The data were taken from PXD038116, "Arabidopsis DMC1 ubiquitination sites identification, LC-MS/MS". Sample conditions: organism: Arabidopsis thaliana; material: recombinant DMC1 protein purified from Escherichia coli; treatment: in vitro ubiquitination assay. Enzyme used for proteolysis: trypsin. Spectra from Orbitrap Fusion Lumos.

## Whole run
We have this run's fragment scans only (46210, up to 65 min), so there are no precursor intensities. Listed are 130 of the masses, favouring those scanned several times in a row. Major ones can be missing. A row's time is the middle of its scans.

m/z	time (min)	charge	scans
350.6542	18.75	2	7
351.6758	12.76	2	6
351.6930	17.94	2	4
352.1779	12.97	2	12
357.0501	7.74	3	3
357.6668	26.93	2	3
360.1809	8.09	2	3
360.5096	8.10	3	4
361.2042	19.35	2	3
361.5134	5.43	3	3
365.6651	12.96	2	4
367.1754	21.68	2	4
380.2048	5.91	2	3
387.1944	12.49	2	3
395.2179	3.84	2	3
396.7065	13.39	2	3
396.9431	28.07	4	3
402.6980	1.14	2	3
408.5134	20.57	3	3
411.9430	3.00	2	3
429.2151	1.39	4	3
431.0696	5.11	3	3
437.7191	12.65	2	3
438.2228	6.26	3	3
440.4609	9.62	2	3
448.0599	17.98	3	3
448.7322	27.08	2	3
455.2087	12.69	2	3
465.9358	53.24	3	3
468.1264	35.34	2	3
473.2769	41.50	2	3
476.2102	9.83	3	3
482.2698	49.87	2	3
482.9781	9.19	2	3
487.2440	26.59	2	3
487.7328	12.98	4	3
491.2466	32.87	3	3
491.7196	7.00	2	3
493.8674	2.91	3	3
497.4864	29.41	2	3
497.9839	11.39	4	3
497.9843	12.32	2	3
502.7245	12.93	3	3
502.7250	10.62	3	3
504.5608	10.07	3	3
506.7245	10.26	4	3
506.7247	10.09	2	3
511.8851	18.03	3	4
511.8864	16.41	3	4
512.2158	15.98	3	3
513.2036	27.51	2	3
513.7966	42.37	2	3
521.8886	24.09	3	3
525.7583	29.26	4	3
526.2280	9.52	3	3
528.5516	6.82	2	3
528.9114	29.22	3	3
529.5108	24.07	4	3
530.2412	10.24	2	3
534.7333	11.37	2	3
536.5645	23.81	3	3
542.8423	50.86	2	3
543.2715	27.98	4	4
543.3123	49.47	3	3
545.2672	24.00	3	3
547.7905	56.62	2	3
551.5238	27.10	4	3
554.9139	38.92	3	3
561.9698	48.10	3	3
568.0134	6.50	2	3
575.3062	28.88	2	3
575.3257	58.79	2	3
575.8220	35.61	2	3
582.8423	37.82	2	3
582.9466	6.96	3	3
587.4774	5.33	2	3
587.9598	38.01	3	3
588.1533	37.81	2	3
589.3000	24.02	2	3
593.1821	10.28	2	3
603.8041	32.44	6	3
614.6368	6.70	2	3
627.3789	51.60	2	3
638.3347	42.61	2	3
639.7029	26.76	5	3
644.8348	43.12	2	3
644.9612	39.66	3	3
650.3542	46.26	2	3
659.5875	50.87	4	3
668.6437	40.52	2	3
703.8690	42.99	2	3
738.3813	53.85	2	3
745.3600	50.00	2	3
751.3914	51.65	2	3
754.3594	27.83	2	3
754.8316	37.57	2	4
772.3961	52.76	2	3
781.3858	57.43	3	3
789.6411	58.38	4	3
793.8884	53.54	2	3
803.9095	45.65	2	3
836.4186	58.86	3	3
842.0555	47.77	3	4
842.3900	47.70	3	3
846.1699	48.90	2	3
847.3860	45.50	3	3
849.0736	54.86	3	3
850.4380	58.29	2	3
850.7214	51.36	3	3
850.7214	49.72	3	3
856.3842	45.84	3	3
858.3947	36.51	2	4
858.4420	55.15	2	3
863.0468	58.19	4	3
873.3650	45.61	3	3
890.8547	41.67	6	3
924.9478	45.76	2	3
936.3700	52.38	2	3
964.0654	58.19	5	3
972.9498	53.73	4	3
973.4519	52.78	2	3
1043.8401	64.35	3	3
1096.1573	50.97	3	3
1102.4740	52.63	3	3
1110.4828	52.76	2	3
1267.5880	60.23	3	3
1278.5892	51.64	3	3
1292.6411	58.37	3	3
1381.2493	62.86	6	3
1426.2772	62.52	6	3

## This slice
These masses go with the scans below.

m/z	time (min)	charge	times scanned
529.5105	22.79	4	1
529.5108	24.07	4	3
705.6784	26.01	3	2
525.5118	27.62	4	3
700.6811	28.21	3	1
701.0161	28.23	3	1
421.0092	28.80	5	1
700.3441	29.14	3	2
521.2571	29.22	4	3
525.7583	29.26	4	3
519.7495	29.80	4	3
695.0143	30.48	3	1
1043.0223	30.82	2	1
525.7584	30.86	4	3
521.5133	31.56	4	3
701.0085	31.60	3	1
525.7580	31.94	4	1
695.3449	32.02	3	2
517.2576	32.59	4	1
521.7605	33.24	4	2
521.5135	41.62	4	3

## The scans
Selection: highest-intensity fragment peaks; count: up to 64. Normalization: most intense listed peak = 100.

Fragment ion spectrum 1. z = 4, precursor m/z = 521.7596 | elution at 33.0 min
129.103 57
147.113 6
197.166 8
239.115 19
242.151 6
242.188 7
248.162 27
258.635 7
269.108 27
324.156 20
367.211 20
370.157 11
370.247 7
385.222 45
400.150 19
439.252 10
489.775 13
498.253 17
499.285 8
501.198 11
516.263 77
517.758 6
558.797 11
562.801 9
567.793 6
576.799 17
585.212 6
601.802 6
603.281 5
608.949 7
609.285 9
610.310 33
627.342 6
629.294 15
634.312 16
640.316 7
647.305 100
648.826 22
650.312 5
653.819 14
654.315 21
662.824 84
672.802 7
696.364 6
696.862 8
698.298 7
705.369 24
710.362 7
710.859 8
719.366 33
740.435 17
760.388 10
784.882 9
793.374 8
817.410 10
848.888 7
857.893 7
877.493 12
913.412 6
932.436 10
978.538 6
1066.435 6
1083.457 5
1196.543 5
First choice: KLQEAGIHTC[Propionamide]N[Deamidated]GLMMHTK
Probability: 0.99
Annotated peaks: y1-H2O at 129.10 | y1 at 147.11 | int. HT at 239.12 | int. LQ at 242.15 | b2 at 242.19 | y2 at 248.16 | y4(2+) at 258.64 | int. MH at 269.11 | y5(2+) at 324.16 | y3-H2O at 367.21 | int. MHT at 370.16 | b3 at 370.25 | y3 at 385.22 | int. MMH at 400.15 | b8(2+) at 439.25 | b9(2+) at 489.78 | y4-H2O at 498.25 | b4 at 499.29 | int. MMHT at 501.20 | y4 at 516.26 | b10-H2O(2+) at 567.79 | b10(2+) at 576.80 | y5-H2O at 629.29 | b11(2+) at 634.31 | y5 at 647.31 | b12-H2O(2+) at 653.82 | b12-NH3(2+) at 654.32 | b12(2+) at 662.82 | y11(2+) at 672.80 | b13-H2O(2+) at 710.36 | b13-NH3(2+) at 710.86 | b13(2+) at 719.37 | b7 at 740.44 | y6 at 760.39 | b14(2+) at 784.88 | y14(2+) at 793.37 | y7 at 817.41 | y15-H2O(2+) at 848.89 | y15(2+) at 857.89 | b8 at 877.49 | y16-NH3(2+) at 913.41 | y8 at 932.44 | b9 at 978.54

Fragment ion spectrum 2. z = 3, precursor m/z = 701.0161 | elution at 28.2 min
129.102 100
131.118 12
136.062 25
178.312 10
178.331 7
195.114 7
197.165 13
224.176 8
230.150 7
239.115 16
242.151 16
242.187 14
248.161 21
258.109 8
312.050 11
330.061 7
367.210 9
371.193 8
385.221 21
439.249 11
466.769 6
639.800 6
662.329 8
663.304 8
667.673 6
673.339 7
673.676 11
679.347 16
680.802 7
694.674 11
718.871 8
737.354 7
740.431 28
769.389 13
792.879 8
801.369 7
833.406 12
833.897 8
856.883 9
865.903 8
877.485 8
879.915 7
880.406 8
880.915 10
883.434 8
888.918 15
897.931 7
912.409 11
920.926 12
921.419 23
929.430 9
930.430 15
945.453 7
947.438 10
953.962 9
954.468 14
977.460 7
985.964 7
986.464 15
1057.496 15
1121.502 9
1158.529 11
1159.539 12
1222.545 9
First choice: KLQEAGIHTC[Propionamide]NGLM[Oxidation]MHTK picked at isotope +2
Probability: 0.50
Other possibilities: KLQEAGIHTC[Propionamide]NGLMM[Oxidation]HTK picked at isotope +2 - 0.50
The peaks do not settle the modification site.
Annotated peaks, assuming the first: y1-H2O at 129.10 | b2-H2O at 224.18 | y2-H2O at 230.15 | int. AGI at 242.15 | b2 at 242.19 | y2 at 248.16 | int. EAG at 258.11 | y3-H2O at 367.21 | int. LQE at 371.19 | y3 at 385.22 | b8(2+) at 439.25 | b12(2+) at 662.33 | y5 at 663.30 | precursor-NH3(3+) at 694.67 | b13(2+) at 718.87 | b7 at 740.43 | y7 at 833.41 | y15-NH3(2+) at 856.88 | b8 at 877.49 | y16-NH3(2+) at 920.93 | y16(2+) at 929.43 | y8-NH3 at 930.43 | y8 at 947.44 | y17-NH3(2+) at 977.46 | y17(2+) at 985.96 | y17(2+) iso1 at 986.46 | y9-CH4SO at 1057.50 | y9 at 1121.50 | y10 at 1222.55

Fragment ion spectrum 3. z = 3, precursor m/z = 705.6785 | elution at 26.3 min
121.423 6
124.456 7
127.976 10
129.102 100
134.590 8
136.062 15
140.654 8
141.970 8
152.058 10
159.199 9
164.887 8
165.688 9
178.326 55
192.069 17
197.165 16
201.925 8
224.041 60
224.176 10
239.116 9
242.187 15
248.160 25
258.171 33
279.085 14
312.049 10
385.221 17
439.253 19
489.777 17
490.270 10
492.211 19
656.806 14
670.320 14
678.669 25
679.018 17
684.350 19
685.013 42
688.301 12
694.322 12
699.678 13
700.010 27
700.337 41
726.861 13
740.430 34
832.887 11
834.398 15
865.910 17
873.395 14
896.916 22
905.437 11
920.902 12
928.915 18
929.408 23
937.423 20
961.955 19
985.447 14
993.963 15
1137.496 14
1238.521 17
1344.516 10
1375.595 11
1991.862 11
Against scan 1, the neutral mass is about 31.00 Da heavier. The peaks in common include that scan's b2, b7, b8(2+), b9(2+), y2 and y3. Moved by the same mass, divided by the ion's charge: that scan's y11(2+) to 688.30, y15(2+) to 873.40.
First choice: KLQEAGIHTC[Propionamide]NGLM[Oxidation]M[Oxidation]HTK
Probability: 0.90
Annotated peaks: y1-H2O at 129.10 | b2-H2O at 224.18 | b2 at 242.19 | y2 at 248.16 | y3 at 385.22 | b8(2+) at 439.25 | b9(2+) at 489.78 | precursor-CH4SO(3+) at 684.35 | y11(2+) at 688.30 | precursor-H2O(3+) at 699.68 | precursor-NH3(3+) at 700.01 | b7 at 740.43 | b15(2+) at 865.91 | y15(2+) at 873.40 | y16-NH3(2+) at 928.92 | y16(2+) at 937.42 | y17-NH3(2+) at 985.45 | y17(2+) at 993.96 | y9 at 1137.50 | y10 at 1238.52 | y11 at 1375.60

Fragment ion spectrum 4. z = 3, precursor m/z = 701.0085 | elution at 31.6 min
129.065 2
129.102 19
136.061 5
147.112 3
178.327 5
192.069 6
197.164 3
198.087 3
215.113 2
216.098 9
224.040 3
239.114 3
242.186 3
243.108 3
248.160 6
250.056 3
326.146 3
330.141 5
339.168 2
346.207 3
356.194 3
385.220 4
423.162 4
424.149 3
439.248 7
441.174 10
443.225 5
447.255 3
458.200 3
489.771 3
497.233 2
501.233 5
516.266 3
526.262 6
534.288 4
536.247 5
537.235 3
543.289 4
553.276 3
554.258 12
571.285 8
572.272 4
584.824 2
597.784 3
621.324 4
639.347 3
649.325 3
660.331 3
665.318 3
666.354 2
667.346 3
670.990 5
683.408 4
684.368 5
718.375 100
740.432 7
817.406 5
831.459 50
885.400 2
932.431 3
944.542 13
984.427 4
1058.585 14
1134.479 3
First choice: KLQEAGIHTC[Propionamide]N[Deamidated]GLM[Oxidation]MHTK picked at isotope +1
Probability: 0.80
Annotated peaks: y1-H2O at 129.10 | y1 at 147.11 | b2 at 242.19 | y2 at 248.16 | y3 at 385.22 | b8(2+) at 439.25 | b9(2+) at 489.77 | y4 at 516.27 | b7 at 740.43

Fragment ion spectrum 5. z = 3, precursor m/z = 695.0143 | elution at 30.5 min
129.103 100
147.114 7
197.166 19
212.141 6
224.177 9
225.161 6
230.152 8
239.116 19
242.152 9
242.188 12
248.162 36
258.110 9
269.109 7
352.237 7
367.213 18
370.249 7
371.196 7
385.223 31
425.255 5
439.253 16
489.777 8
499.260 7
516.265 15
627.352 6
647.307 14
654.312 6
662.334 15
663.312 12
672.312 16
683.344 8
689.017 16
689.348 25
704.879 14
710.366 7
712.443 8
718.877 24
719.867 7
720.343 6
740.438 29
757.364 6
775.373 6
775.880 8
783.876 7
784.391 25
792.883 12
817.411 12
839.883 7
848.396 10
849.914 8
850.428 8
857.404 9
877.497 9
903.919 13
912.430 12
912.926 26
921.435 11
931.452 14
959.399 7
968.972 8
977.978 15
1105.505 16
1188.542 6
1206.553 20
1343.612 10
Against scan 1, the neutral mass is about 0.99 Da lighter. The peaks in common include that scan's b8(2+), b9(2+), y1, y2, y3, y4, y5 and y7. Shifted by that mass, divided by the ion's charge: that scan's b12(2+) to 662.33, b13(2+) to 718.88, b14(2+) to 784.39, y8 to 931.45, y11(2+) to 672.31.
First choice: KLQEAGIHTC[Propionamide]NGLMMHTK
Probability: 0.99
Annotated peaks: y1-H2O at 129.10 | y1 at 147.11 | b2-H2O at 224.18 | b2-NH3 at 225.16 | y2-H2O at 230.15 | int. HT at 239.12 | int. LQ at 242.15 | b2 at 242.19 | y2 at 248.16 | int. QE at 258.11 | int. MH at 269.11 | b3-H2O at 352.24 | y3-H2O at 367.21 | b3 at 370.25 | int. LQE at 371.20 | y3 at 385.22 | b8(2+) at 439.25 | b9(2+) at 489.78 | y4 at 516.27 | b6 at 627.35 | y5 at 647.31 | b12(2+) at 662.33 | y11(2+) at 672.31 | precursor-H2O(3+) at 689.02 | precursor-NH3(3+) at 689.35 | b13-NH3(2+) at 710.37 | a7 at 712.44 | b13(2+) at 718.88 | y12-NH3(2+) at 720.34 | b7 at 740.44 | y13(2+) at 757.36 | b14-NH3(2+) at 775.88 | y14-H2O(2+) at 783.88 | b14(2+) at 784.39 | y14(2+) at 792.88 | y7 at 817.41 | y15-H2O(2+) at 848.40 | b15(2+) at 849.91 | y15(2+) at 857.40 | b8 at 877.50 | y16-H2O(2+) at 912.43 | y16-NH3(2+) at 912.93 | y16(2+) at 921.44 | y8 at 931.45 | b17(2+) at 968.97 | y17(2+) at 977.98 | y9 at 1105.51 | y10-H2O at 1188.54 | y10 at 1206.55 | y11 at 1343.61

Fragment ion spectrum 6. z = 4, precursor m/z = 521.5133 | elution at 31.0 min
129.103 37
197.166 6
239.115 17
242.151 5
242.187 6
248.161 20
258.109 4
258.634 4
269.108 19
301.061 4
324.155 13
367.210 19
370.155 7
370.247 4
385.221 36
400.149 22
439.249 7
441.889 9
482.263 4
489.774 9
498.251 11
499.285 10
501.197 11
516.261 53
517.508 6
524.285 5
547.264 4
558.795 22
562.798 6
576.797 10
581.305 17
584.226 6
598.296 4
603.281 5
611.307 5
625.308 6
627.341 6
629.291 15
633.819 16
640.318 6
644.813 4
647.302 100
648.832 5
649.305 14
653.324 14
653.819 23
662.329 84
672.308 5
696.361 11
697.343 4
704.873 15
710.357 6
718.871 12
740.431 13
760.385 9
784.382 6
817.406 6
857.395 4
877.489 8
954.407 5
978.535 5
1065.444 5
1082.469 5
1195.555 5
Same neutral mass as scan 5, at another charge. Shared peaks include that scan's b14(2+), y2, y3, y4, y5, y7, y11(2+) and y15(2+).
First choice: KLQEAGIHTC[Propionamide]NGLMMHTK
Probability: 0.99
Annotated peaks: y1-H2O at 129.10 | int. HT at 239.12 | int. LQ at 242.15 | b2 at 242.19 | y2 at 248.16 | int. QE at 258.11 | y4(2+) at 258.63 | int. MH at 269.11 | y5(2+) at 324.16 | y3-H2O at 367.21 | int. MHT at 370.16 | b3 at 370.25 | y3 at 385.22 | int. MMH at 400.15 | b8(2+) at 439.25 | b12(3+) at 441.89 | b4-NH3 at 482.26 | b9(2+) at 489.77 | y4-H2O at 498.25 | b4 at 499.29 | int. MMHT at 501.20 | y4 at 516.26 | b10(2+) at 576.80 | b11-NH3(2+) at 625.31 | b6 at 627.34 | y5-H2O at 629.29 | b11(2+) at 633.82 | y5 at 647.30 | b12-H2O(2+) at 653.32 | b12-NH3(2+) at 653.82 | b12(2+) at 662.33 | y11(2+) at 672.31 | b13-NH3(2+) at 710.36 | b13(2+) at 718.87 | b7 at 740.43 | y6 at 760.39 | b14(2+) at 784.38 | y7 at 817.41 | y15(2+) at 857.40 | b8 at 877.49 | b9 at 978.54

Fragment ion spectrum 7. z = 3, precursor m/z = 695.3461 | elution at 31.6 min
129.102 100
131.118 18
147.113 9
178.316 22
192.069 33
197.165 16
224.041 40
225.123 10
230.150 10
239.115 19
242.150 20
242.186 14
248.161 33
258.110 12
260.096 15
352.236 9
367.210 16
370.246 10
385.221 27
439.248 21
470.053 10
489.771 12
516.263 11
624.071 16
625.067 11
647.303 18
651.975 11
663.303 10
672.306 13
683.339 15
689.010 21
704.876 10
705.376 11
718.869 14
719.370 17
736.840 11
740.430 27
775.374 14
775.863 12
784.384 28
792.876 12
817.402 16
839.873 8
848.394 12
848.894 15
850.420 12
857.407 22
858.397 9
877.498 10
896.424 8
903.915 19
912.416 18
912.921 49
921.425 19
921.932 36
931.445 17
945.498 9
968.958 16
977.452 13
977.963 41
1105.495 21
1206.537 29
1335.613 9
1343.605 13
First choice: KLQEAGIHTC[Propionamide]NGLMMHTK picked at isotope +1
Probability: 0.90
Annotated peaks: y1-H2O at 129.10 | y1 at 147.11 | y2-H2O at 230.15 | int. HT at 239.12 | int. LQ at 242.15 | b2 at 242.19 | y2 at 248.16 | int. QE at 258.11 | b3-H2O at 352.24 | y3-H2O at 367.21 | b3 at 370.25 | y3 at 385.22 | b8(2+) at 439.25 | b9(2+) at 489.77 | y4 at 516.26 | y5 at 647.30 | y11-H2O(2+) at 663.30 | y11(2+) at 672.31 | precursor-H2O(3+) at 689.01 | b13(2+) at 718.87 | b13(2+) iso1 at 719.37 | b7 at 740.43 | b14-H2O(2+) at 775.37 | b14-NH3(2+) at 775.86 | b14(2+) at 784.38 | y14(2+) at 792.88 | y7 at 817.40 | y15-H2O(2+) at 848.39 | y15-NH3(2+) at 848.89 | y15(2+) at 857.41 | b8 at 877.50 | y16-H2O(2+) at 912.42 | y16-NH3(2+) at 912.92 | y16(2+) at 921.43 | y16(2+) iso1 at 921.93 | y8 at 931.45 | b17(2+) at 968.96 | y17(2+) at 977.96 | y9 at 1105.50 | y10 at 1206.54 | y11 at 1343.61

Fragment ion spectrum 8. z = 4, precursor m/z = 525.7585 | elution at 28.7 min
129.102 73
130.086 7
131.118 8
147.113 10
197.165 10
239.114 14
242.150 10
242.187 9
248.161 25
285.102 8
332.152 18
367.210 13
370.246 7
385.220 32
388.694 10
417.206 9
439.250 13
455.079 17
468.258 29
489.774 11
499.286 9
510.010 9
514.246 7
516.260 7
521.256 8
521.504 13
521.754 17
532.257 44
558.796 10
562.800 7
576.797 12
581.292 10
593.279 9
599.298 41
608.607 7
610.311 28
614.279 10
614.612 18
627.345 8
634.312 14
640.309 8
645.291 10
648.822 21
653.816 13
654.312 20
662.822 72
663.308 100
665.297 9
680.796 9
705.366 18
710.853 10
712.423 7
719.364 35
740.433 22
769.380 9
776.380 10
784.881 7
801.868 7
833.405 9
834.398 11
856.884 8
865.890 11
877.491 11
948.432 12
Against scan 3, the neutral mass is about 15.01 Da lighter. Shared peaks include that scan's b2, b7, b8(2+), b9(2+), y2 and y3. Moved by the same mass, divided by the ion's charge: that scan's y11(2+) to 680.80, y15(2+) to 865.89.
First choice: KLQEAGIHTC[Propionamide]N[Deamidated]GLMM[Oxidation]HTK
Probability: 0.95
Annotated peaks: y1-H2O at 129.10 | y1-NH3 at 130.09 | y1 at 147.11 | int. HT at 239.11 | int. LQ at 242.15 | b2 at 242.19 | y2 at 248.16 | int. M[Oxidation]H at 285.10 | y5(2+) at 332.15 | y3-H2O at 367.21 | b3 at 370.25 | y3 at 385.22 | y6(2+) at 388.69 | y7(2+) at 417.21 | b8(2+) at 439.25 | y4-CH4SO at 468.26 | b9(2+) at 489.77 | b4 at 499.29 | y4-H2O at 514.25 | precursor-H2O(4+) at 521.26 | precursor-NH3(4+) at 521.50 | precursor-NH3(4+) iso1 at 521.75 | y4 at 532.26 | b10(2+) at 576.80 | y5-CH4SO at 599.30 | b6 at 627.35 | b11(2+) at 634.31 | y5-H2O at 645.29 | b12-H2O(2+) at 653.82 | b12-NH3(2+) at 654.31 | b12(2+) at 662.82 | y11(2+) at 680.80 | b13-NH3(2+) at 710.85 | b13(2+) at 719.36 | b7 at 740.43 | y6 at 776.38 | b14(2+) at 784.88 | y7 at 833.41 | y15-H2O(2+) at 856.88 | y15(2+) at 865.89 | b8 at 877.49 | y8 at 948.43

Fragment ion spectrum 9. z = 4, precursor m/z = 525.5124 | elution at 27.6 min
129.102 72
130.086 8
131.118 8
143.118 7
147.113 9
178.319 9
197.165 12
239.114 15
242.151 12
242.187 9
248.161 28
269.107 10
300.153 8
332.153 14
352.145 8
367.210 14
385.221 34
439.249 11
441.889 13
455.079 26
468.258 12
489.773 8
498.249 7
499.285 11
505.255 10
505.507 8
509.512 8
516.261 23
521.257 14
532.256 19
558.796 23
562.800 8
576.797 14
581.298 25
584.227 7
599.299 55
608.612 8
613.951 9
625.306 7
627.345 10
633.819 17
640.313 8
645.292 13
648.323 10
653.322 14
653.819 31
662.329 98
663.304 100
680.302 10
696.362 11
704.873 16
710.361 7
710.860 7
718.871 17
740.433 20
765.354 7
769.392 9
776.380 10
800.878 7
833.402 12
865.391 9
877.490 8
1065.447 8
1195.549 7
Compared with scan 3, this peptide measures about 15.99 Da lighter. Recurring here: scan 3's b2, b7, b8(2+), b9(2+), y2 and y3. Moved by the same mass, divided by the ion's charge: that scan's y11(2+) to 680.30, y15(2+) to 865.39.
First choice: KLQEAGIHTC[Propionamide]NGLMM[Oxidation]HTK
Probability: 0.55
Other possibilities: KLQEAGIHTC[Propionamide]NGLM[Oxidation]MHTK - 0.45
The peaks do not settle the modification site.
Annotated peaks, assuming the first: y1-H2O at 129.10 | y1-NH3 at 130.09 | y1 at 147.11 | int. HT at 239.11 | int. LQ at 242.15 | b2 at 242.19 | y2 at 248.16 | y5-CH4SO(2+) at 300.15 | y5(2+) at 332.15 | y3-H2O at 367.21 | y3 at 385.22 | b8(2+) at 439.25 | b12(3+) at 441.89 | y4-CH4SO at 468.26 | b9(2+) at 489.77 | b4 at 499.29 | precursor-CH4SO(4+) at 509.51 | precursor-NH3(4+) at 521.26 | y4 at 532.26 | b10(2+) at 576.80 | y5-CH4SO at 599.30 | b11-NH3(2+) at 625.31 | b6 at 627.35 | b11(2+) at 633.82 | y5-H2O at 645.29 | b12-H2O(2+) at 653.32 | b12-NH3(2+) at 653.82 | b12(2+) at 662.33 | y11(2+) at 680.30 | b13-NH3(2+) at 710.36 | b13-NH3(2+) iso1 at 710.86 | b13(2+) at 718.87 | b7 at 740.43 | y13(2+) at 765.35 | y6 at 776.38 | y14(2+) at 800.88 | y7 at 833.40 | y15(2+) at 865.39 | b8 at 877.49

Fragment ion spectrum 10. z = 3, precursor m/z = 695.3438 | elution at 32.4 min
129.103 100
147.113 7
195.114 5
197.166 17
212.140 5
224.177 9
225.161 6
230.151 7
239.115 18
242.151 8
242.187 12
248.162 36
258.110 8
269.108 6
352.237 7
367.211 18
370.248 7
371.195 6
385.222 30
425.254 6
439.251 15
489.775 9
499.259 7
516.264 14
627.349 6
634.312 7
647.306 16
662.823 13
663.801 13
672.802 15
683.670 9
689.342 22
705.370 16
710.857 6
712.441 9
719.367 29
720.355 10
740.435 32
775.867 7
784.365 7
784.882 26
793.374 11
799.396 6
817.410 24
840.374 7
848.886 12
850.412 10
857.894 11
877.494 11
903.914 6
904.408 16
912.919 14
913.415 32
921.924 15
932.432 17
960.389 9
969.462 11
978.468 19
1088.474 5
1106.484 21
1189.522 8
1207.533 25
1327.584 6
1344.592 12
The same neutral mass as scan 1, in a different charge state. The peaks in common include that scan's y3, y4, y5, y7, y8, y11(2+), y14(2+) and y15(2+).
First choice: KLQEAGIHTC[Propionamide]N[Deamidated]GLMMHTK
Probability: 0.99
Annotated peaks: y1-H2O at 129.10 | y1 at 147.11 | b2-H2O at 224.18 | b2-NH3 at 225.16 | y2-H2O at 230.15 | int. HT at 239.12 | int. LQ at 242.15 | b2 at 242.19 | y2 at 248.16 | int. QE at 258.11 | int. MH at 269.11 | b3-H2O at 352.24 | y3-H2O at 367.21 | b3 at 370.25 | int. LQE at 371.20 | y3 at 385.22 | b8(2+) at 439.25 | b9(2+) at 489.78 | y4 at 516.26 | b6 at 627.35 | b11(2+) at 634.31 | y5 at 647.31 | b12(2+) at 662.82 | y11-H2O(2+) at 663.80 | y11(2+) at 672.80 | precursor-H2O(3+) at 689.34 | b13-NH3(2+) at 710.86 | a7 at 712.44 | b13(2+) at 719.37 | b7 at 740.44 | y14-H2O(2+) at 784.37 | b14(2+) at 784.88 | y14(2+) at 793.37 | y7-H2O at 799.40 | y7 at 817.41 | y15-H2O(2+) at 848.89 | b15(2+) at 850.41 | y15(2+) at 857.89 | b8 at 877.49 | y16-H2O(2+) at 912.92 | y16-NH3(2+) at 913.42 | y16(2+) at 921.92 | y8 at 932.43 | b17(2+) at 969.46 | y17(2+) at 978.47 | y9-H2O at 1088.47 | y9 at 1106.48 | y10-H2O at 1189.52 | y10 at 1207.53 | y11 at 1344.59

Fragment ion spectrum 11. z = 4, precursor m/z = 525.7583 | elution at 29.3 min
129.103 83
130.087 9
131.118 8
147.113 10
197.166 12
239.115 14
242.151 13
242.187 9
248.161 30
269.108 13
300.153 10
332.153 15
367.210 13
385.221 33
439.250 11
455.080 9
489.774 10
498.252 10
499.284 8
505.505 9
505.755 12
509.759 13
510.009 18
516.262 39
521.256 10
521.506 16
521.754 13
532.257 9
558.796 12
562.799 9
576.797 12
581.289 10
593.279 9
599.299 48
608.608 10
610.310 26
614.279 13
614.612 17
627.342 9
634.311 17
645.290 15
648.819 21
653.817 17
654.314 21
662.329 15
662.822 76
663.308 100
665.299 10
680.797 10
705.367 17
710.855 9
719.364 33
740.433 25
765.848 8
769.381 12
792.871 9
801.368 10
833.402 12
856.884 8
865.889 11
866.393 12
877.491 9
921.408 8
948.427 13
Same precursor as scan 8. A modification may sit on another residue here, which would move the fragments between the two sites. Recurring here: scan 8's y1, y2, y3, y5(2+), y7, y8, y11(2+) and y15(2+).
First choice: KLQEAGIHTC[Propionamide]N[Deamidated]GLM[Oxidation]MHTK
Probability: 0.55
Other possibilities: KLQEAGIHTC[Propionamide]N[Deamidated]GLMM[Oxidation]HTK - 0.40
The peaks do not settle the modification site.
Annotated peaks, assuming the first: y1-H2O at 129.10 | y1-NH3 at 130.09 | y1 at 147.11 | int. HT at 239.12 | int. LQ at 242.15 | b2 at 242.19 | y2 at 248.16 | int. MH at 269.11 | y5-CH4SO(2+) at 300.15 | y5(2+) at 332.15 | y3-H2O at 367.21 | y3 at 385.22 | b8(2+) at 439.25 | b9(2+) at 489.77 | y4-H2O at 498.25 | b4 at 499.28 | precursor-CH4SO(4+) at 509.76 | precursor-CH4SO(4+) iso1 at 510.01 | y4 at 516.26 | precursor-H2O(4+) at 521.26 | precursor-NH3(4+) at 521.51 | precursor-NH3(4+) iso1 at 521.75 | b10(2+) at 576.80 | y5-CH4SO at 599.30 | b6 at 627.34 | b11(2+) at 634.31 | y5-H2O at 645.29 | b12-H2O(2+) at 653.82 | b12-NH3(2+) at 654.31 | b12(2+) at 662.82 | y11(2+) at 680.80 | b13-NH3(2+) at 710.86 | b13(2+) at 719.36 | b7 at 740.43 | y13(2+) at 765.85 | y14(2+) at 801.37 | y7 at 833.40 | y15-H2O(2+) at 856.88 | y15(2+) at 865.89 | y15(2+) iso1 at 866.39 | b8 at 877.49 | y16-NH3(2+) at 921.41 | y8 at 948.43

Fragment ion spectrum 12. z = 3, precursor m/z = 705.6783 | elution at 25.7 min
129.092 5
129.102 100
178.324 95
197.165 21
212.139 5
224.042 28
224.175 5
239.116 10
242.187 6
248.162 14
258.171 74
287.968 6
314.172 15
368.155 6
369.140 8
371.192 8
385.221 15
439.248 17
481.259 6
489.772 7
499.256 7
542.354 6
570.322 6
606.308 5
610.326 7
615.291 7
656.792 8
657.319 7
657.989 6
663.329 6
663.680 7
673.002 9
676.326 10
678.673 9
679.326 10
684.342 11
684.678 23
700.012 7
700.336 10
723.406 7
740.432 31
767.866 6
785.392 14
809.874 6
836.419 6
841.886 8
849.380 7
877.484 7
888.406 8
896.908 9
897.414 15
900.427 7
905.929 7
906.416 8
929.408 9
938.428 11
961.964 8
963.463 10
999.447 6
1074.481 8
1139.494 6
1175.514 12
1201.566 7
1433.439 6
The same precursor as scan 3. The peaks in common include that scan's b2, b7, b8(2+), b9(2+), y2 and y3.
First choice: KLQEAGIHTC[Propionamide]NGLM[Oxidation]M[Oxidation]HTK
Probability: 0.99
Annotated peaks: y1-H2O at 129.10 | b2-H2O at 224.18 | b2 at 242.19 | y2 at 248.16 | b6(2+) at 314.17 | y3 at 385.22 | b8(2+) at 439.25 | b9-NH3(2+) at 481.26 | b9(2+) at 489.77 | b5 at 570.32 | b6-NH3 at 610.33 | y5-CH4SO at 615.29 | precursor-CH4SO(3+) at 684.34 | precursor-CH4SO(3+) iso1 at 684.68 | precursor-NH3(3+) at 700.01 | b7-NH3 at 723.41 | b7 at 740.43 | y7-CH4SO at 785.39 | y7 at 849.38 | b8 at 877.48

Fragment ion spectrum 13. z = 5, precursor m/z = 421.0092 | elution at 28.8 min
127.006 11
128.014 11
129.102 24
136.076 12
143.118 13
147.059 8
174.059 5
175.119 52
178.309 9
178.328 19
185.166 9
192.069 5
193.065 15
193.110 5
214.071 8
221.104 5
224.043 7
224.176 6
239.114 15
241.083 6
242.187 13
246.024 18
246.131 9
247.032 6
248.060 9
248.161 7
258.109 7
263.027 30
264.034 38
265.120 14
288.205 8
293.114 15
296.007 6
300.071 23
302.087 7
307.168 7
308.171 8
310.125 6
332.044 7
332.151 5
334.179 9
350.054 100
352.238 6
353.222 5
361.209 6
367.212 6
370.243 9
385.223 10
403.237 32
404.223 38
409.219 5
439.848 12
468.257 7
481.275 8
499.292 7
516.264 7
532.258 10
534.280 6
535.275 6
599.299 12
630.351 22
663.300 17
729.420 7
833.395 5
First choice: KLQEAGIHTC[Propionamide]N[Deamidated]GLMM[Oxidation]HTK picked at isotope +1
Probability: 0.80
Annotated peaks: y1-H2O at 129.10 | y3(2+) at 193.11 | b2-H2O at 224.18 | b2 at 242.19 | y2 at 248.16 | y5(2+) at 332.15 | b3-H2O at 352.24 | b3-NH3 at 353.22 | y3-H2O at 367.21 | b3 at 370.24 | y3 at 385.22 | y4-CH4SO at 468.26 | b4-H2O at 481.28 | b4 at 499.29 | y4 at 532.26 | y5-CH4SO at 599.30 | y5 at 663.30 | y7 at 833.40

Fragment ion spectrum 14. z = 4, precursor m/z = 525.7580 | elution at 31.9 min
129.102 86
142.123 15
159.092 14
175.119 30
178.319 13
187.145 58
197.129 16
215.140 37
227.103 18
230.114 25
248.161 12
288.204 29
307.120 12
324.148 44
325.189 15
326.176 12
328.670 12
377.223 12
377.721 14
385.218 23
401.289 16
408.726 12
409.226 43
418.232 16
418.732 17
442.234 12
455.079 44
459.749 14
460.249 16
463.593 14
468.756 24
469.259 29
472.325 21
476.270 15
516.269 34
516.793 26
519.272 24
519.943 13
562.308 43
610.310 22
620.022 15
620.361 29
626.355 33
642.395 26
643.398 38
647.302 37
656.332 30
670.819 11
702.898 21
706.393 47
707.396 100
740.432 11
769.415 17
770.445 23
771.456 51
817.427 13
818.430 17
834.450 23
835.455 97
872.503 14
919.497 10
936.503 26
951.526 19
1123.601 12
The same precursor as scan 8, but 3 min later. A modification may sit on another residue here, which would move the fragments between the two sites. Recurring here: that scan's b7, y2 and y3.
First choice: KLQEAGIHTC[Propionamide]N[Deamidated]GLM[Oxidation]MHTK
Probability: 0.50
Annotated peaks: y1-H2O at 129.10 | y2 at 248.16 | y3 at 385.22 | y4 at 516.27 | b6-NH3 at 610.31 | b7 at 740.43

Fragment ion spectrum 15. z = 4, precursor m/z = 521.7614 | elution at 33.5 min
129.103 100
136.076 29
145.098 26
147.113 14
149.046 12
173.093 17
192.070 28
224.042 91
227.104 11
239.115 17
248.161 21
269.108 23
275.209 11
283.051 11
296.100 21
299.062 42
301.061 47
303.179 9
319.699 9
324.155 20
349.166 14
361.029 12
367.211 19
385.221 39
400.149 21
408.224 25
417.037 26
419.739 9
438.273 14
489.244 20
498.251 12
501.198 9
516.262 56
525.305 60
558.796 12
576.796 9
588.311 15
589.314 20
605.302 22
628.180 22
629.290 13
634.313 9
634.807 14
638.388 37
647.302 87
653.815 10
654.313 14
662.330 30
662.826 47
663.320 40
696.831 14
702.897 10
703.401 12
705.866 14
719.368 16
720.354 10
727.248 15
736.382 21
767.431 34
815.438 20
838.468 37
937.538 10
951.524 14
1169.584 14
Same neutral mass as scan 10, at another charge. The peaks in common include that scan's b11(2+), b12(2+), b13(2+), y1, y2, y3, y4 and y5.
First choice: KLQEAGIHTC[Propionamide]N[Deamidated]GLMMHTK
Probability: 0.75
Annotated peaks: y1-H2O at 129.10 | y1 at 147.11 | y2 at 248.16 | y5(2+) at 324.16 | y3-H2O at 367.21 | y3 at 385.22 | int. MMH at 400.15 | y4-H2O at 498.25 | int. MMHT at 501.20 | y4 at 516.26 | b10(2+) at 576.80 | y5-H2O at 629.29 | b11(2+) at 634.31 | y5 at 647.30 | b12-H2O(2+) at 653.82 | b12-NH3(2+) at 654.31 | b12(2+) at 662.83 | b13(2+) at 719.37

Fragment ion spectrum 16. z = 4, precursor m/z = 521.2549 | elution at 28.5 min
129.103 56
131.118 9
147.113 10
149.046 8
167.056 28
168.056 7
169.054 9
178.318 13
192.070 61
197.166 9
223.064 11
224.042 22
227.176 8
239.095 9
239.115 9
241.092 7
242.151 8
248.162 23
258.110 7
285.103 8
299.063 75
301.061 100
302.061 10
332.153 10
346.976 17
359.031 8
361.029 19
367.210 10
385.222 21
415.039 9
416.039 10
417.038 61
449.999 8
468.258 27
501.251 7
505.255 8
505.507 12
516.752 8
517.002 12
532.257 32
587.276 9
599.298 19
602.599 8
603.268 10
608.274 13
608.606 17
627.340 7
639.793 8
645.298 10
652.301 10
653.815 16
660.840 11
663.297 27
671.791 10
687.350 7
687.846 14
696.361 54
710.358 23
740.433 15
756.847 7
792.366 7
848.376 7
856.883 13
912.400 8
Against scan 12, this peptide measures about 33.02 Da lighter. Recurring here: scan 12's b7, y2 and y3.
First choice: KLQEAGIHTC[Propionamide]N[Ammonia-loss]GLMM[Oxidation]HTK
Probability: 0.70
Annotated peaks: y1-H2O at 129.10 | y1 at 147.11 | int. AGI at 242.15 | y2 at 248.16 | int. EAG at 258.11 | y5(2+) at 332.15 | y3-H2O at 367.21 | y3 at 385.22 | y4-CH4SO at 468.26 | precursor-CH4SO(4+) at 505.26 | precursor-CH4SO(4+) iso1 at 505.51 | precursor-H2O(4+) at 516.75 | precursor-NH3(4+) at 517.00 | y4 at 532.26 | y5-CH4SO at 599.30 | y10(2+) at 603.27 | b6 at 627.34 | y11-CH4SO(2+) at 639.79 | b12-NH3(2+) at 645.30 | b12(2+) at 653.82 | y5 at 663.30 | y11(2+) at 671.79 | b13(2+) at 710.36 | b7 at 740.43 | y13(2+) at 756.85 | y14(2+) at 792.37 | y15-NH3(2+) at 848.38 | y15(2+) at 856.88 | y8-H2O at 912.40

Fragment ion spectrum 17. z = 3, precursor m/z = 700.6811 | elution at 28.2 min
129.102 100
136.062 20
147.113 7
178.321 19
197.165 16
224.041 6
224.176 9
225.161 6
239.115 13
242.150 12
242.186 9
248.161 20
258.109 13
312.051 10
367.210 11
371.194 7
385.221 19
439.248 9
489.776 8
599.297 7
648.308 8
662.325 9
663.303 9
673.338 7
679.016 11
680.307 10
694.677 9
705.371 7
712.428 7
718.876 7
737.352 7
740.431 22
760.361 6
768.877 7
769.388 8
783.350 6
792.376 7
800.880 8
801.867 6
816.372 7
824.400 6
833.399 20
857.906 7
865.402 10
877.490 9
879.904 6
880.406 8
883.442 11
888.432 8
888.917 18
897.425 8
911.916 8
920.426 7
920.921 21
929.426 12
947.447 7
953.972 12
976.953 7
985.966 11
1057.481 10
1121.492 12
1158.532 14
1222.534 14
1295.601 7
First choice: KLQEAGIHTC[Propionamide]NGLMM[Oxidation]HTK picked at isotope +1
Probability: 0.50
Other possibilities: KLQEAGIHTC[Propionamide]NGLM[Oxidation]MHTK picked at isotope +1 - 0.45
The peaks do not settle the modification site.
Annotated peaks, assuming the first: y1-H2O at 129.10 | y1 at 147.11 | b2-H2O at 224.18 | b2-NH3 at 225.16 | int. HT at 239.12 | int. LQ at 242.15 | b2 at 242.19 | y2 at 248.16 | int. QE at 258.11 | y3-H2O at 367.21 | int. LQE at 371.19 | y3 at 385.22 | b8(2+) at 439.25 | b9(2+) at 489.78 | y5-CH4SO at 599.30 | y11-CH4SO(2+) at 648.31 | b12(2+) at 662.33 | y5 at 663.30 | precursor-CH4SO(3+) at 679.02 | y11(2+) at 680.31 | precursor-NH3(3+) at 694.68 | b13(2+) at 718.88 | b7 at 740.43 | y14-CH4SO(2+) at 768.88 | y14(2+) at 800.88 | y7-NH3 at 816.37 | y7 at 833.40 | b15(2+) at 857.91 | y15(2+) at 865.40 | b8 at 877.49 | y8-CH4SO at 883.44 | y16-CH4SO(2+) at 897.43 | y16-H2O(2+) at 920.43 | y16-NH3(2+) at 920.92 | y16(2+) at 929.43 | y8 at 947.45 | y17-CH4SO(2+) at 953.97 | b17(2+) at 976.95 | y17(2+) at 985.97 | y9 at 1121.49 | y10 at 1222.53 | y11-CH4SO at 1295.60

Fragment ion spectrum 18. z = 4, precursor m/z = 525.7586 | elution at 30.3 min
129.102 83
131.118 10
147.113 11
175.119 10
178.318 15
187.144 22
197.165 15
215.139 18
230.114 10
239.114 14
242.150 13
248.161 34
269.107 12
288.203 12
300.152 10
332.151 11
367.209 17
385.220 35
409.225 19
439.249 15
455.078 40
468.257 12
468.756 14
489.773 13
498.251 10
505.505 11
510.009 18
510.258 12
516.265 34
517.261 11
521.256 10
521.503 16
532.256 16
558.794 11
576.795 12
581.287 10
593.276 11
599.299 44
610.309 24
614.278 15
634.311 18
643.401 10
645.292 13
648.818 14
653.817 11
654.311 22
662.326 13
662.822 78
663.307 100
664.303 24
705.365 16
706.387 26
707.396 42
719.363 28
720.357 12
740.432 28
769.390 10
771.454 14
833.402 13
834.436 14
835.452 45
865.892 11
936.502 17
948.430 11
Same precursor as scan 8, but 2 min later. Shared peaks include scan 8's y1, y2, y3, y4, y5(2+), y7, y8 and y15(2+).
First choice: KLQEAGIHTC[Propionamide]N[Deamidated]GLMM[Oxidation]HTK
Probability: 0.55
Other possibilities: KLQEAGIHTC[Propionamide]N[Deamidated]GLM[Oxidation]MHTK - 0.40
The peaks do not settle the modification site.
Annotated peaks, assuming the first: y1-H2O at 129.10 | y1 at 147.11 | int. HT at 239.11 | int. LQ at 242.15 | y2 at 248.16 | y5-CH4SO(2+) at 300.15 | y5(2+) at 332.15 | y3-H2O at 367.21 | y3 at 385.22 | b8(2+) at 439.25 | y4-CH4SO at 468.26 | b9(2+) at 489.77 | precursor-H2O(4+) at 521.26 | precursor-NH3(4+) at 521.50 | y4 at 532.26 | b10(2+) at 576.80 | y5-CH4SO at 599.30 | b11(2+) at 634.31 | y5-H2O at 645.29 | b12-H2O(2+) at 653.82 | b12-NH3(2+) at 654.31 | b12(2+) at 662.82 | b13(2+) at 719.36 | b7 at 740.43 | y7 at 833.40 | y15(2+) at 865.89 | y8 at 948.43

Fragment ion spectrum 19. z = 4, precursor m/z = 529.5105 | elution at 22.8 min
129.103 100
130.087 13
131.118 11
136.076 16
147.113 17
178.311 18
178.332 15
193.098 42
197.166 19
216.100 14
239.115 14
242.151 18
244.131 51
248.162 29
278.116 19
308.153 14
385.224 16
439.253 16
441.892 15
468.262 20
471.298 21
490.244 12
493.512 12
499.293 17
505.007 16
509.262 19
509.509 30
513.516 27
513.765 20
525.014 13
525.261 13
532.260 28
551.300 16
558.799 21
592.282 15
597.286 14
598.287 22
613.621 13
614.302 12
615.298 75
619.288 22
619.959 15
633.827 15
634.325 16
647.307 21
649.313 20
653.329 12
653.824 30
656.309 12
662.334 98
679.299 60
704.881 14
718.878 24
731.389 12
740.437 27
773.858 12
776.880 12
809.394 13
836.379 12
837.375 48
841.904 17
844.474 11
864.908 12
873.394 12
Same neutral mass as scan 12, in a different charge state, but 3 min earlier. Recurring here: scan 12's b7, b8(2+), y2 and y3.
First choice: KLQEAGIHTC[Propionamide]NGLM[Oxidation]M[Oxidation]HTK
Probability: 0.99
Annotated peaks: y1-H2O at 129.10 | y1-NH3 at 130.09 | y1 at 147.11 | int. AGI at 242.15 | y2 at 248.16 | y3 at 385.22 | b8(2+) at 439.25 | b12(3+) at 441.89 | y4-CH4SO at 468.26 | a4 at 471.30 | b4 at 499.29 | precursor-CH4SO(4+) at 513.52 | precursor-CH4SO(4+) iso1 at 513.77 | precursor-H2O(4+) at 525.01 | precursor-NH3(4+) at 525.26 | y4 at 532.26 | y5-CH4SO at 615.30 | b11(2+) at 633.83 | b11(2+) iso1 at 634.33 | b12-H2O(2+) at 653.33 | b12-NH3(2+) at 653.82 | b12(2+) at 662.33 | y5 at 679.30 | b13(2+) at 718.88 | b7 at 740.44 | y15(2+) at 873.39

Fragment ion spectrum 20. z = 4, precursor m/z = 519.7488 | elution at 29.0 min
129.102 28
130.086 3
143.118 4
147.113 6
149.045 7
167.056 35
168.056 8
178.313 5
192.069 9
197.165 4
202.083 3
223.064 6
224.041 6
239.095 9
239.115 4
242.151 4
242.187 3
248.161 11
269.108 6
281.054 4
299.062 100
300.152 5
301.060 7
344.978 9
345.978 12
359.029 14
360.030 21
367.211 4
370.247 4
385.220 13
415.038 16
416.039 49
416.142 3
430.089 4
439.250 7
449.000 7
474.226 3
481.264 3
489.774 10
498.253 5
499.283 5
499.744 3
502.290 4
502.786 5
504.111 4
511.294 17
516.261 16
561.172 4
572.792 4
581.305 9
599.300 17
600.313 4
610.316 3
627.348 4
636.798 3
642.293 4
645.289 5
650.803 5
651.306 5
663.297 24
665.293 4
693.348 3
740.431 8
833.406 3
Compared with scan 19, the neutral mass is about 39.05 Da lighter. The peaks in common include that scan's b4, b7, b8(2+), y1, y2 and y3.
First choice: KLQEAGIHTC[Trioxidation]NGLM[Oxidation]MHTK
Probability: 0.85
Other possibilities: KLQEAGIHTC[Trioxidation]NGLMM[Oxidation]HTK - 0.05
The peaks do not settle the modification site.
Annotated peaks, assuming the first: y1-H2O at 129.10 | y1-NH3 at 130.09 | y1 at 147.11 | int. AGI at 242.15 | b2 at 242.19 | y2 at 248.16 | y3-H2O at 367.21 | b3 at 370.25 | y3 at 385.22 | int. M[Oxidation]MH at 416.14 | b8(2+) at 439.25 | y8(2+) at 474.23 | b9-NH3(2+) at 481.26 | b9(2+) at 489.77 | y4-H2O at 498.25 | b4 at 499.28 | y4 at 516.26 | y5-CH4SO at 599.30 | b6-NH3 at 610.32 | b6 at 627.35 | b12-NH3(2+) at 642.29 | y5-H2O at 645.29 | b12(2+) at 650.80 | b12(2+) iso1 at 651.31 | y5 at 663.30 | b7 at 740.43 | y7 at 833.41

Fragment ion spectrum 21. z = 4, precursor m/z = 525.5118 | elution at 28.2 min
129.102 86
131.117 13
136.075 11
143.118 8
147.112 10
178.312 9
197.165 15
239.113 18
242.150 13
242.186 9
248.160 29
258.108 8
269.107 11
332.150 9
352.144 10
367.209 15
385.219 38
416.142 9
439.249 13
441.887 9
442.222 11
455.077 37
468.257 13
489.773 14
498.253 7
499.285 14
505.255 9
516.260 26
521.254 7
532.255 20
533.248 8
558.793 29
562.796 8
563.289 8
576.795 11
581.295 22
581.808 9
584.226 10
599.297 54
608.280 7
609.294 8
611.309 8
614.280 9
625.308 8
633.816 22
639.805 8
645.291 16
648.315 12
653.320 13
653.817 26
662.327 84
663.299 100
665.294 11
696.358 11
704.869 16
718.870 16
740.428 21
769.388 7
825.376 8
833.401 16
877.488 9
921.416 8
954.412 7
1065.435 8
Against scan 19, the neutral mass is about 15.99 Da lighter. Recurring here: that scan's b11(2+), b12(2+), b12(3+), b13(2+), y1, y2, y3 and y4. Moved by the same mass: that scan's y5 to 663.30.
First choice: KLQEAGIHTC[Propionamide]NGLMM[Oxidation]HTK
Probability: 0.55
Other possibilities: KLQEAGIHTC[Propionamide]NGLM[Oxidation]MHTK - 0.45
The peaks do not settle the modification site.
Annotated peaks, assuming the first: y1-H2O at 129.10 | y1 at 147.11 | int. HT at 239.11 | int. LQ at 242.15 | b2 at 242.19 | y2 at 248.16 | int. QE at 258.11 | y5(2+) at 332.15 | y3-H2O at 367.21 | y3 at 385.22 | int. MM[Oxidation]H at 416.14 | b8(2+) at 439.25 | b12(3+) at 441.89 | b12(3+) iso1 at 442.22 | y4-CH4SO at 468.26 | b9(2+) at 489.77 | b4 at 499.29 | precursor-NH3(4+) at 521.25 | y4 at 532.26 | b10(2+) at 576.80 | y5-CH4SO at 599.30 | b11-NH3(2+) at 625.31 | b11(2+) at 633.82 | y5-H2O at 645.29 | b12-H2O(2+) at 653.32 | b12-NH3(2+) at 653.82 | b12(2+) at 662.33 | y5 at 663.30 | b13(2+) at 718.87 | b7 at 740.43 | y7 at 833.40 | b8 at 877.49

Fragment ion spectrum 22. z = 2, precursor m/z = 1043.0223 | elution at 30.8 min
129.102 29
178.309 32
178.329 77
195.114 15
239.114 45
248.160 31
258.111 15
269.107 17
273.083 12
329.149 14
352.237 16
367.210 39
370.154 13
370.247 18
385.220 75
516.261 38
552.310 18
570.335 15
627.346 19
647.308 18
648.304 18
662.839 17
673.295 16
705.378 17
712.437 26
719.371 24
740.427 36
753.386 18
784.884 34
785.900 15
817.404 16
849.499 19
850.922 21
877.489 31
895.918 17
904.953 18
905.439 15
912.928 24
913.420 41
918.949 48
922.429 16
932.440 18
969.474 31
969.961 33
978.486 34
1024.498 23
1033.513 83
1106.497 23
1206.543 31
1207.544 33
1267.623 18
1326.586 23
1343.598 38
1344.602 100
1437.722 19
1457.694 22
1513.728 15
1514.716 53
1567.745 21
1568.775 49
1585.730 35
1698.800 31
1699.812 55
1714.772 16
First choice: KLQEAGIHTC[Propionamide]N[Deamidated]GLMMHTK picked at isotope +1
Probability: 0.90
Annotated peaks: y1-H2O at 129.10 | int. HT at 239.11 | y2 at 248.16 | int. QE at 258.11 | int. MH at 269.11 | int. QEA at 329.15 | b3-H2O at 352.24 | y3-H2O at 367.21 | b3 at 370.25 | y3 at 385.22 | y4 at 516.26 | b5-H2O at 552.31 | b5 at 570.34 | b6 at 627.35 | y5 at 647.31 | a7 at 712.44 | b13(2+) at 719.37 | b7 at 740.43 | b14(2+) at 784.88 | y7 at 817.40 | a8 at 849.50 | b8 at 877.49 | y16-H2O(2+) at 912.93 | y16-NH3(2+) at 913.42 | b16(2+) at 918.95 | y8 at 932.44 | b17(2+) at 969.47 | y17-NH3(2+) at 969.96 | y17(2+) at 978.49 | precursor-H2O(2+) at 1033.51 | y9 at 1106.50 | y10 at 1207.54 | b11 at 1267.62 | y11-H2O at 1326.59 | y11 at 1344.60 | b13 at 1437.72 | y12 at 1457.69 | y13 at 1514.72 | y14-H2O at 1567.75 | b14 at 1568.78 | y14 at 1585.73 | b15 at 1699.81 | y15 at 1714.77

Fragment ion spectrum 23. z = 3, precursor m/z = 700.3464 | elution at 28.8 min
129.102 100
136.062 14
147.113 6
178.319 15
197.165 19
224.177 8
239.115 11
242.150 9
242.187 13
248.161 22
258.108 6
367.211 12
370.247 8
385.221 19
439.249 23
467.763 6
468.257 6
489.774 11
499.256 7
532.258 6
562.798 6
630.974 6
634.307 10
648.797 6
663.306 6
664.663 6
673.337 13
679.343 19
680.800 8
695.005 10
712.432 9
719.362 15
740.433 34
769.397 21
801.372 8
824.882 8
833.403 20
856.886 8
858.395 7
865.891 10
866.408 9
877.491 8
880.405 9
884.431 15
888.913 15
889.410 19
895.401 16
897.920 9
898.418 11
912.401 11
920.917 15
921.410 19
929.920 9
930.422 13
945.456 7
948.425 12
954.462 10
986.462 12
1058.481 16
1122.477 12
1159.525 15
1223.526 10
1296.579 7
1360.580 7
Relative to scan 19, this peptide measures about 16.00 Da lighter. Recurring here: that scan's b7, b8(2+), y1, y2, y3 and y4.
First choice: KLQEAGIHTC[Propionamide]NGLMM[Oxidation]HTK
Probability: 0.95
Other possibilities: KLQEAGIHTC[Propionamide]NGLM[Oxidation]MHTK - 0.05
The peaks do not settle the modification site.
Annotated peaks, assuming the first: y1-H2O at 129.10 | y1 at 147.11 | b2-H2O at 224.18 | int. AGI at 242.15 | b2 at 242.19 | y2 at 248.16 | int. EAG at 258.11 | y3-H2O at 367.21 | b3 at 370.25 | y3 at 385.22 | b8(2+) at 439.25 | y4-CH4SO at 468.26 | b9(2+) at 489.77 | y4 at 532.26 | a7 at 712.43 | b7 at 740.43 | y7 at 833.40 | y15-NH3(2+) at 856.89 | b8 at 877.49 | y16-NH3(2+) at 920.92 | y8-NH3 at 930.42

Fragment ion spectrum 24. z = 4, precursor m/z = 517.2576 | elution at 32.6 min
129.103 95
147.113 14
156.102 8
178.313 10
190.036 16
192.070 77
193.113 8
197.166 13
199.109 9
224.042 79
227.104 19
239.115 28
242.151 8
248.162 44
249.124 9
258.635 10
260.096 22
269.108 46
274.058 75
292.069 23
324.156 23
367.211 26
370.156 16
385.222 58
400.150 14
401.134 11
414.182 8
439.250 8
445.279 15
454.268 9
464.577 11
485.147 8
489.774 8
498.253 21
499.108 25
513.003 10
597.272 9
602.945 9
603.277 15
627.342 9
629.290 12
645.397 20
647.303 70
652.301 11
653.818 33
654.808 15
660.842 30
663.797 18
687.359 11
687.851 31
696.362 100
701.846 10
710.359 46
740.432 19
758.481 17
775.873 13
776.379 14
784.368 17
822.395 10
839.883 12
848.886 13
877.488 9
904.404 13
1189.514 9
Against scan 5, the neutral mass is about 17.02 Da lighter. The peaks in common include scan 5's b7, b8, b8(2+), b9(2+), y1, y2, y3 and y5. Shifted by that mass, divided by the ion's charge: that scan's b12(2+) to 653.82, b13(2+) to 710.36, b14(2+) to 775.87, y10 to 1189.51, y11(2+) to 663.80.
First choice: KLQEAGIHTC[Propionamide]N[Ammonia-loss]GLMMHTK
Probability: 0.70
Annotated peaks: y1-H2O at 129.10 | y1 at 147.11 | y3(2+) at 193.11 | int. AGI at 242.15 | y2 at 248.16 | y4(2+) at 258.64 | y5(2+) at 324.16 | y3-H2O at 367.21 | int. MHT at 370.16 | y3 at 385.22 | int. MMH at 400.15 | b8(2+) at 439.25 | b9(2+) at 489.77 | y4-H2O at 498.25 | precursor-NH3(4+) at 513.00 | b6 at 627.34 | y5-H2O at 629.29 | y5 at 647.30 | b12(2+) at 653.82 | y11(2+) at 663.80 | b13-NH3(2+) at 701.85 | b13(2+) at 710.36 | b7 at 740.43 | b14(2+) at 775.87 | b14(2+) iso1 at 776.38 | y14(2+) at 784.37 | y15-H2O(2+) at 839.88 | y15(2+) at 848.89 | b8 at 877.49 | y16-NH3(2+) at 904.40 | y10 at 1189.51

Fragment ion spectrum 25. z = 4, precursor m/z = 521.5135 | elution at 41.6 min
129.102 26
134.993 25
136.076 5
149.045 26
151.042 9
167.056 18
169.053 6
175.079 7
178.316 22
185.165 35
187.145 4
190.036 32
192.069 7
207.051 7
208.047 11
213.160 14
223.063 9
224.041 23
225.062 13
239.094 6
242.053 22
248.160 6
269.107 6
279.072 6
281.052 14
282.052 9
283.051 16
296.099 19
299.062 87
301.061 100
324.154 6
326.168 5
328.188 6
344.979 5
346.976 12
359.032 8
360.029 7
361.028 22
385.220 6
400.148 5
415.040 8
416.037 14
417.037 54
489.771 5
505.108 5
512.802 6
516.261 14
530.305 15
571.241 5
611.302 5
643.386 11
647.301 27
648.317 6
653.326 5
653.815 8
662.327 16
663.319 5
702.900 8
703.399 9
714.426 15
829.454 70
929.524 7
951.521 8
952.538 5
The same precursor as scan 6, but 11 min later. Shared peaks include scan 6's b9(2+), b12(2+), y2, y3, y4, y5 and y5(2+).
First choice: KLQEAGIHTC[Propionamide]NGLMMHTK
Probability: 0.90
Annotated peaks: y1-H2O at 129.10 | y2 at 248.16 | y5(2+) at 324.15 | y3 at 385.22 | b9(2+) at 489.77 | y4 at 516.26 | y5 at 647.30 | b12-H2O(2+) at 653.33 | b12-NH3(2+) at 653.82 | b12(2+) at 662.33
Likely co-fragmented peptide: LVDAINQLR, 2+, precursor 521.31. Ions: b2 at 213.16 | b3 at 328.19 | y4 at 530.31 | y5 at 643.39 | y6 at 714.43 | y7 at 829.45

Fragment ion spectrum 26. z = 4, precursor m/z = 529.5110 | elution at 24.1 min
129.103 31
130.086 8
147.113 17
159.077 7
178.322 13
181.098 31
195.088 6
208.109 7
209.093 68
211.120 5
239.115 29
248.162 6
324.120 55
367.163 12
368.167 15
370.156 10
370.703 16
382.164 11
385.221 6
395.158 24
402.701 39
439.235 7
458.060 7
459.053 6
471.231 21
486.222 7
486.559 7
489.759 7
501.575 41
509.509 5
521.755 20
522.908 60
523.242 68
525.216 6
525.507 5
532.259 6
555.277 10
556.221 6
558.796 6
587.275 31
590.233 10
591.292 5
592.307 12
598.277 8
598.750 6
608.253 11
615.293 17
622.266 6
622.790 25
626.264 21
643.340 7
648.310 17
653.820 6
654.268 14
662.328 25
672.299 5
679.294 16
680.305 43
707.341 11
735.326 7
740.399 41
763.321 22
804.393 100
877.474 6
The same precursor as scan 19. Recurring here: scan 19's b12(2+), y1, y2, y3, y4 and y5.
First choice: KLQEAGIHTC[Propionamide]NGLM[Oxidation]M[Oxidation]HTK
Probability: 0.90
Annotated peaks: y1-H2O at 129.10 | y1-NH3 at 130.09 | y1 at 147.11 | y2 at 248.16 | y3 at 385.22 | y4 at 532.26 | y5-CH4SO at 615.29 | b12-NH3(2+) at 653.82 | b12(2+) at 662.33 | y5 at 679.29

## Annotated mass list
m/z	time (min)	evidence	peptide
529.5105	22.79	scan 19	KLQEAGIHTC[Propionamide]NGLM[Oxidation]M[Oxidation]HTK
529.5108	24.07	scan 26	KLQEAGIHTC[Propionamide]NGLM[Oxidation]M[Oxidation]HTK
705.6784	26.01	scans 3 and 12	KLQEAGIHTC[Propionamide]NGLM[Oxidation]M[Oxidation]HTK
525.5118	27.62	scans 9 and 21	KLQEAGIHTC[Propionamide]NGLMM[Oxidation]HTK (site uncertain)
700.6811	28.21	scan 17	KLQEAGIHTC[Propionamide]NGLMM[Oxidation]HTK picked at isotope +1 (site uncertain)
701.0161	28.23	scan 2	KLQEAGIHTC[Propionamide]NGLM[Oxidation]MHTK picked at isotope +2 (site uncertain)
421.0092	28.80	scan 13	KLQEAGIHTC[Propionamide]N[Deamidated]GLMM[Oxidation]HTK picked at isotope +1 (uncertain)
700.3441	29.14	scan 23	KLQEAGIHTC[Propionamide]NGLMM[Oxidation]HTK (site uncertain)
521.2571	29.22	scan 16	KLQEAGIHTC[Propionamide]N[Ammonia-loss]GLMM[Oxidation]HTK (uncertain)
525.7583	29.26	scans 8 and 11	KLQEAGIHTC[Propionamide]N[Deamidated]GLMM[Oxidation]HTK
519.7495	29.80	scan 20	KLQEAGIHTC[Trioxidation]NGLM[Oxidation]MHTK (site uncertain)
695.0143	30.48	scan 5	KLQEAGIHTC[Propionamide]NGLMMHTK
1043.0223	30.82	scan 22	KLQEAGIHTC[Propionamide]N[Deamidated]GLMMHTK picked at isotope +1
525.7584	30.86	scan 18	KLQEAGIHTC[Propionamide]N[Deamidated]GLMM[Oxidation]HTK (site uncertain)
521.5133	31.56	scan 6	KLQEAGIHTC[Propionamide]NGLMMHTK
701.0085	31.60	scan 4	KLQEAGIHTC[Propionamide]N[Deamidated]GLM[Oxidation]MHTK picked at isotope +1 (uncertain)
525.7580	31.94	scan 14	KLQEAGIHTC[Propionamide]N[Deamidated]GLM[Oxidation]MHTK (uncertain)
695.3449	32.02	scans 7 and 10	KLQEAGIHTC[Propionamide]N[Deamidated]GLMMHTK
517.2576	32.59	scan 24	KLQEAGIHTC[Propionamide]N[Ammonia-loss]GLMMHTK (uncertain)
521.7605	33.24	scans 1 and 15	KLQEAGIHTC[Propionamide]N[Deamidated]GLMMHTK
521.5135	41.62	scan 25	KLQEAGIHTC[Propionamide]NGLMMHTK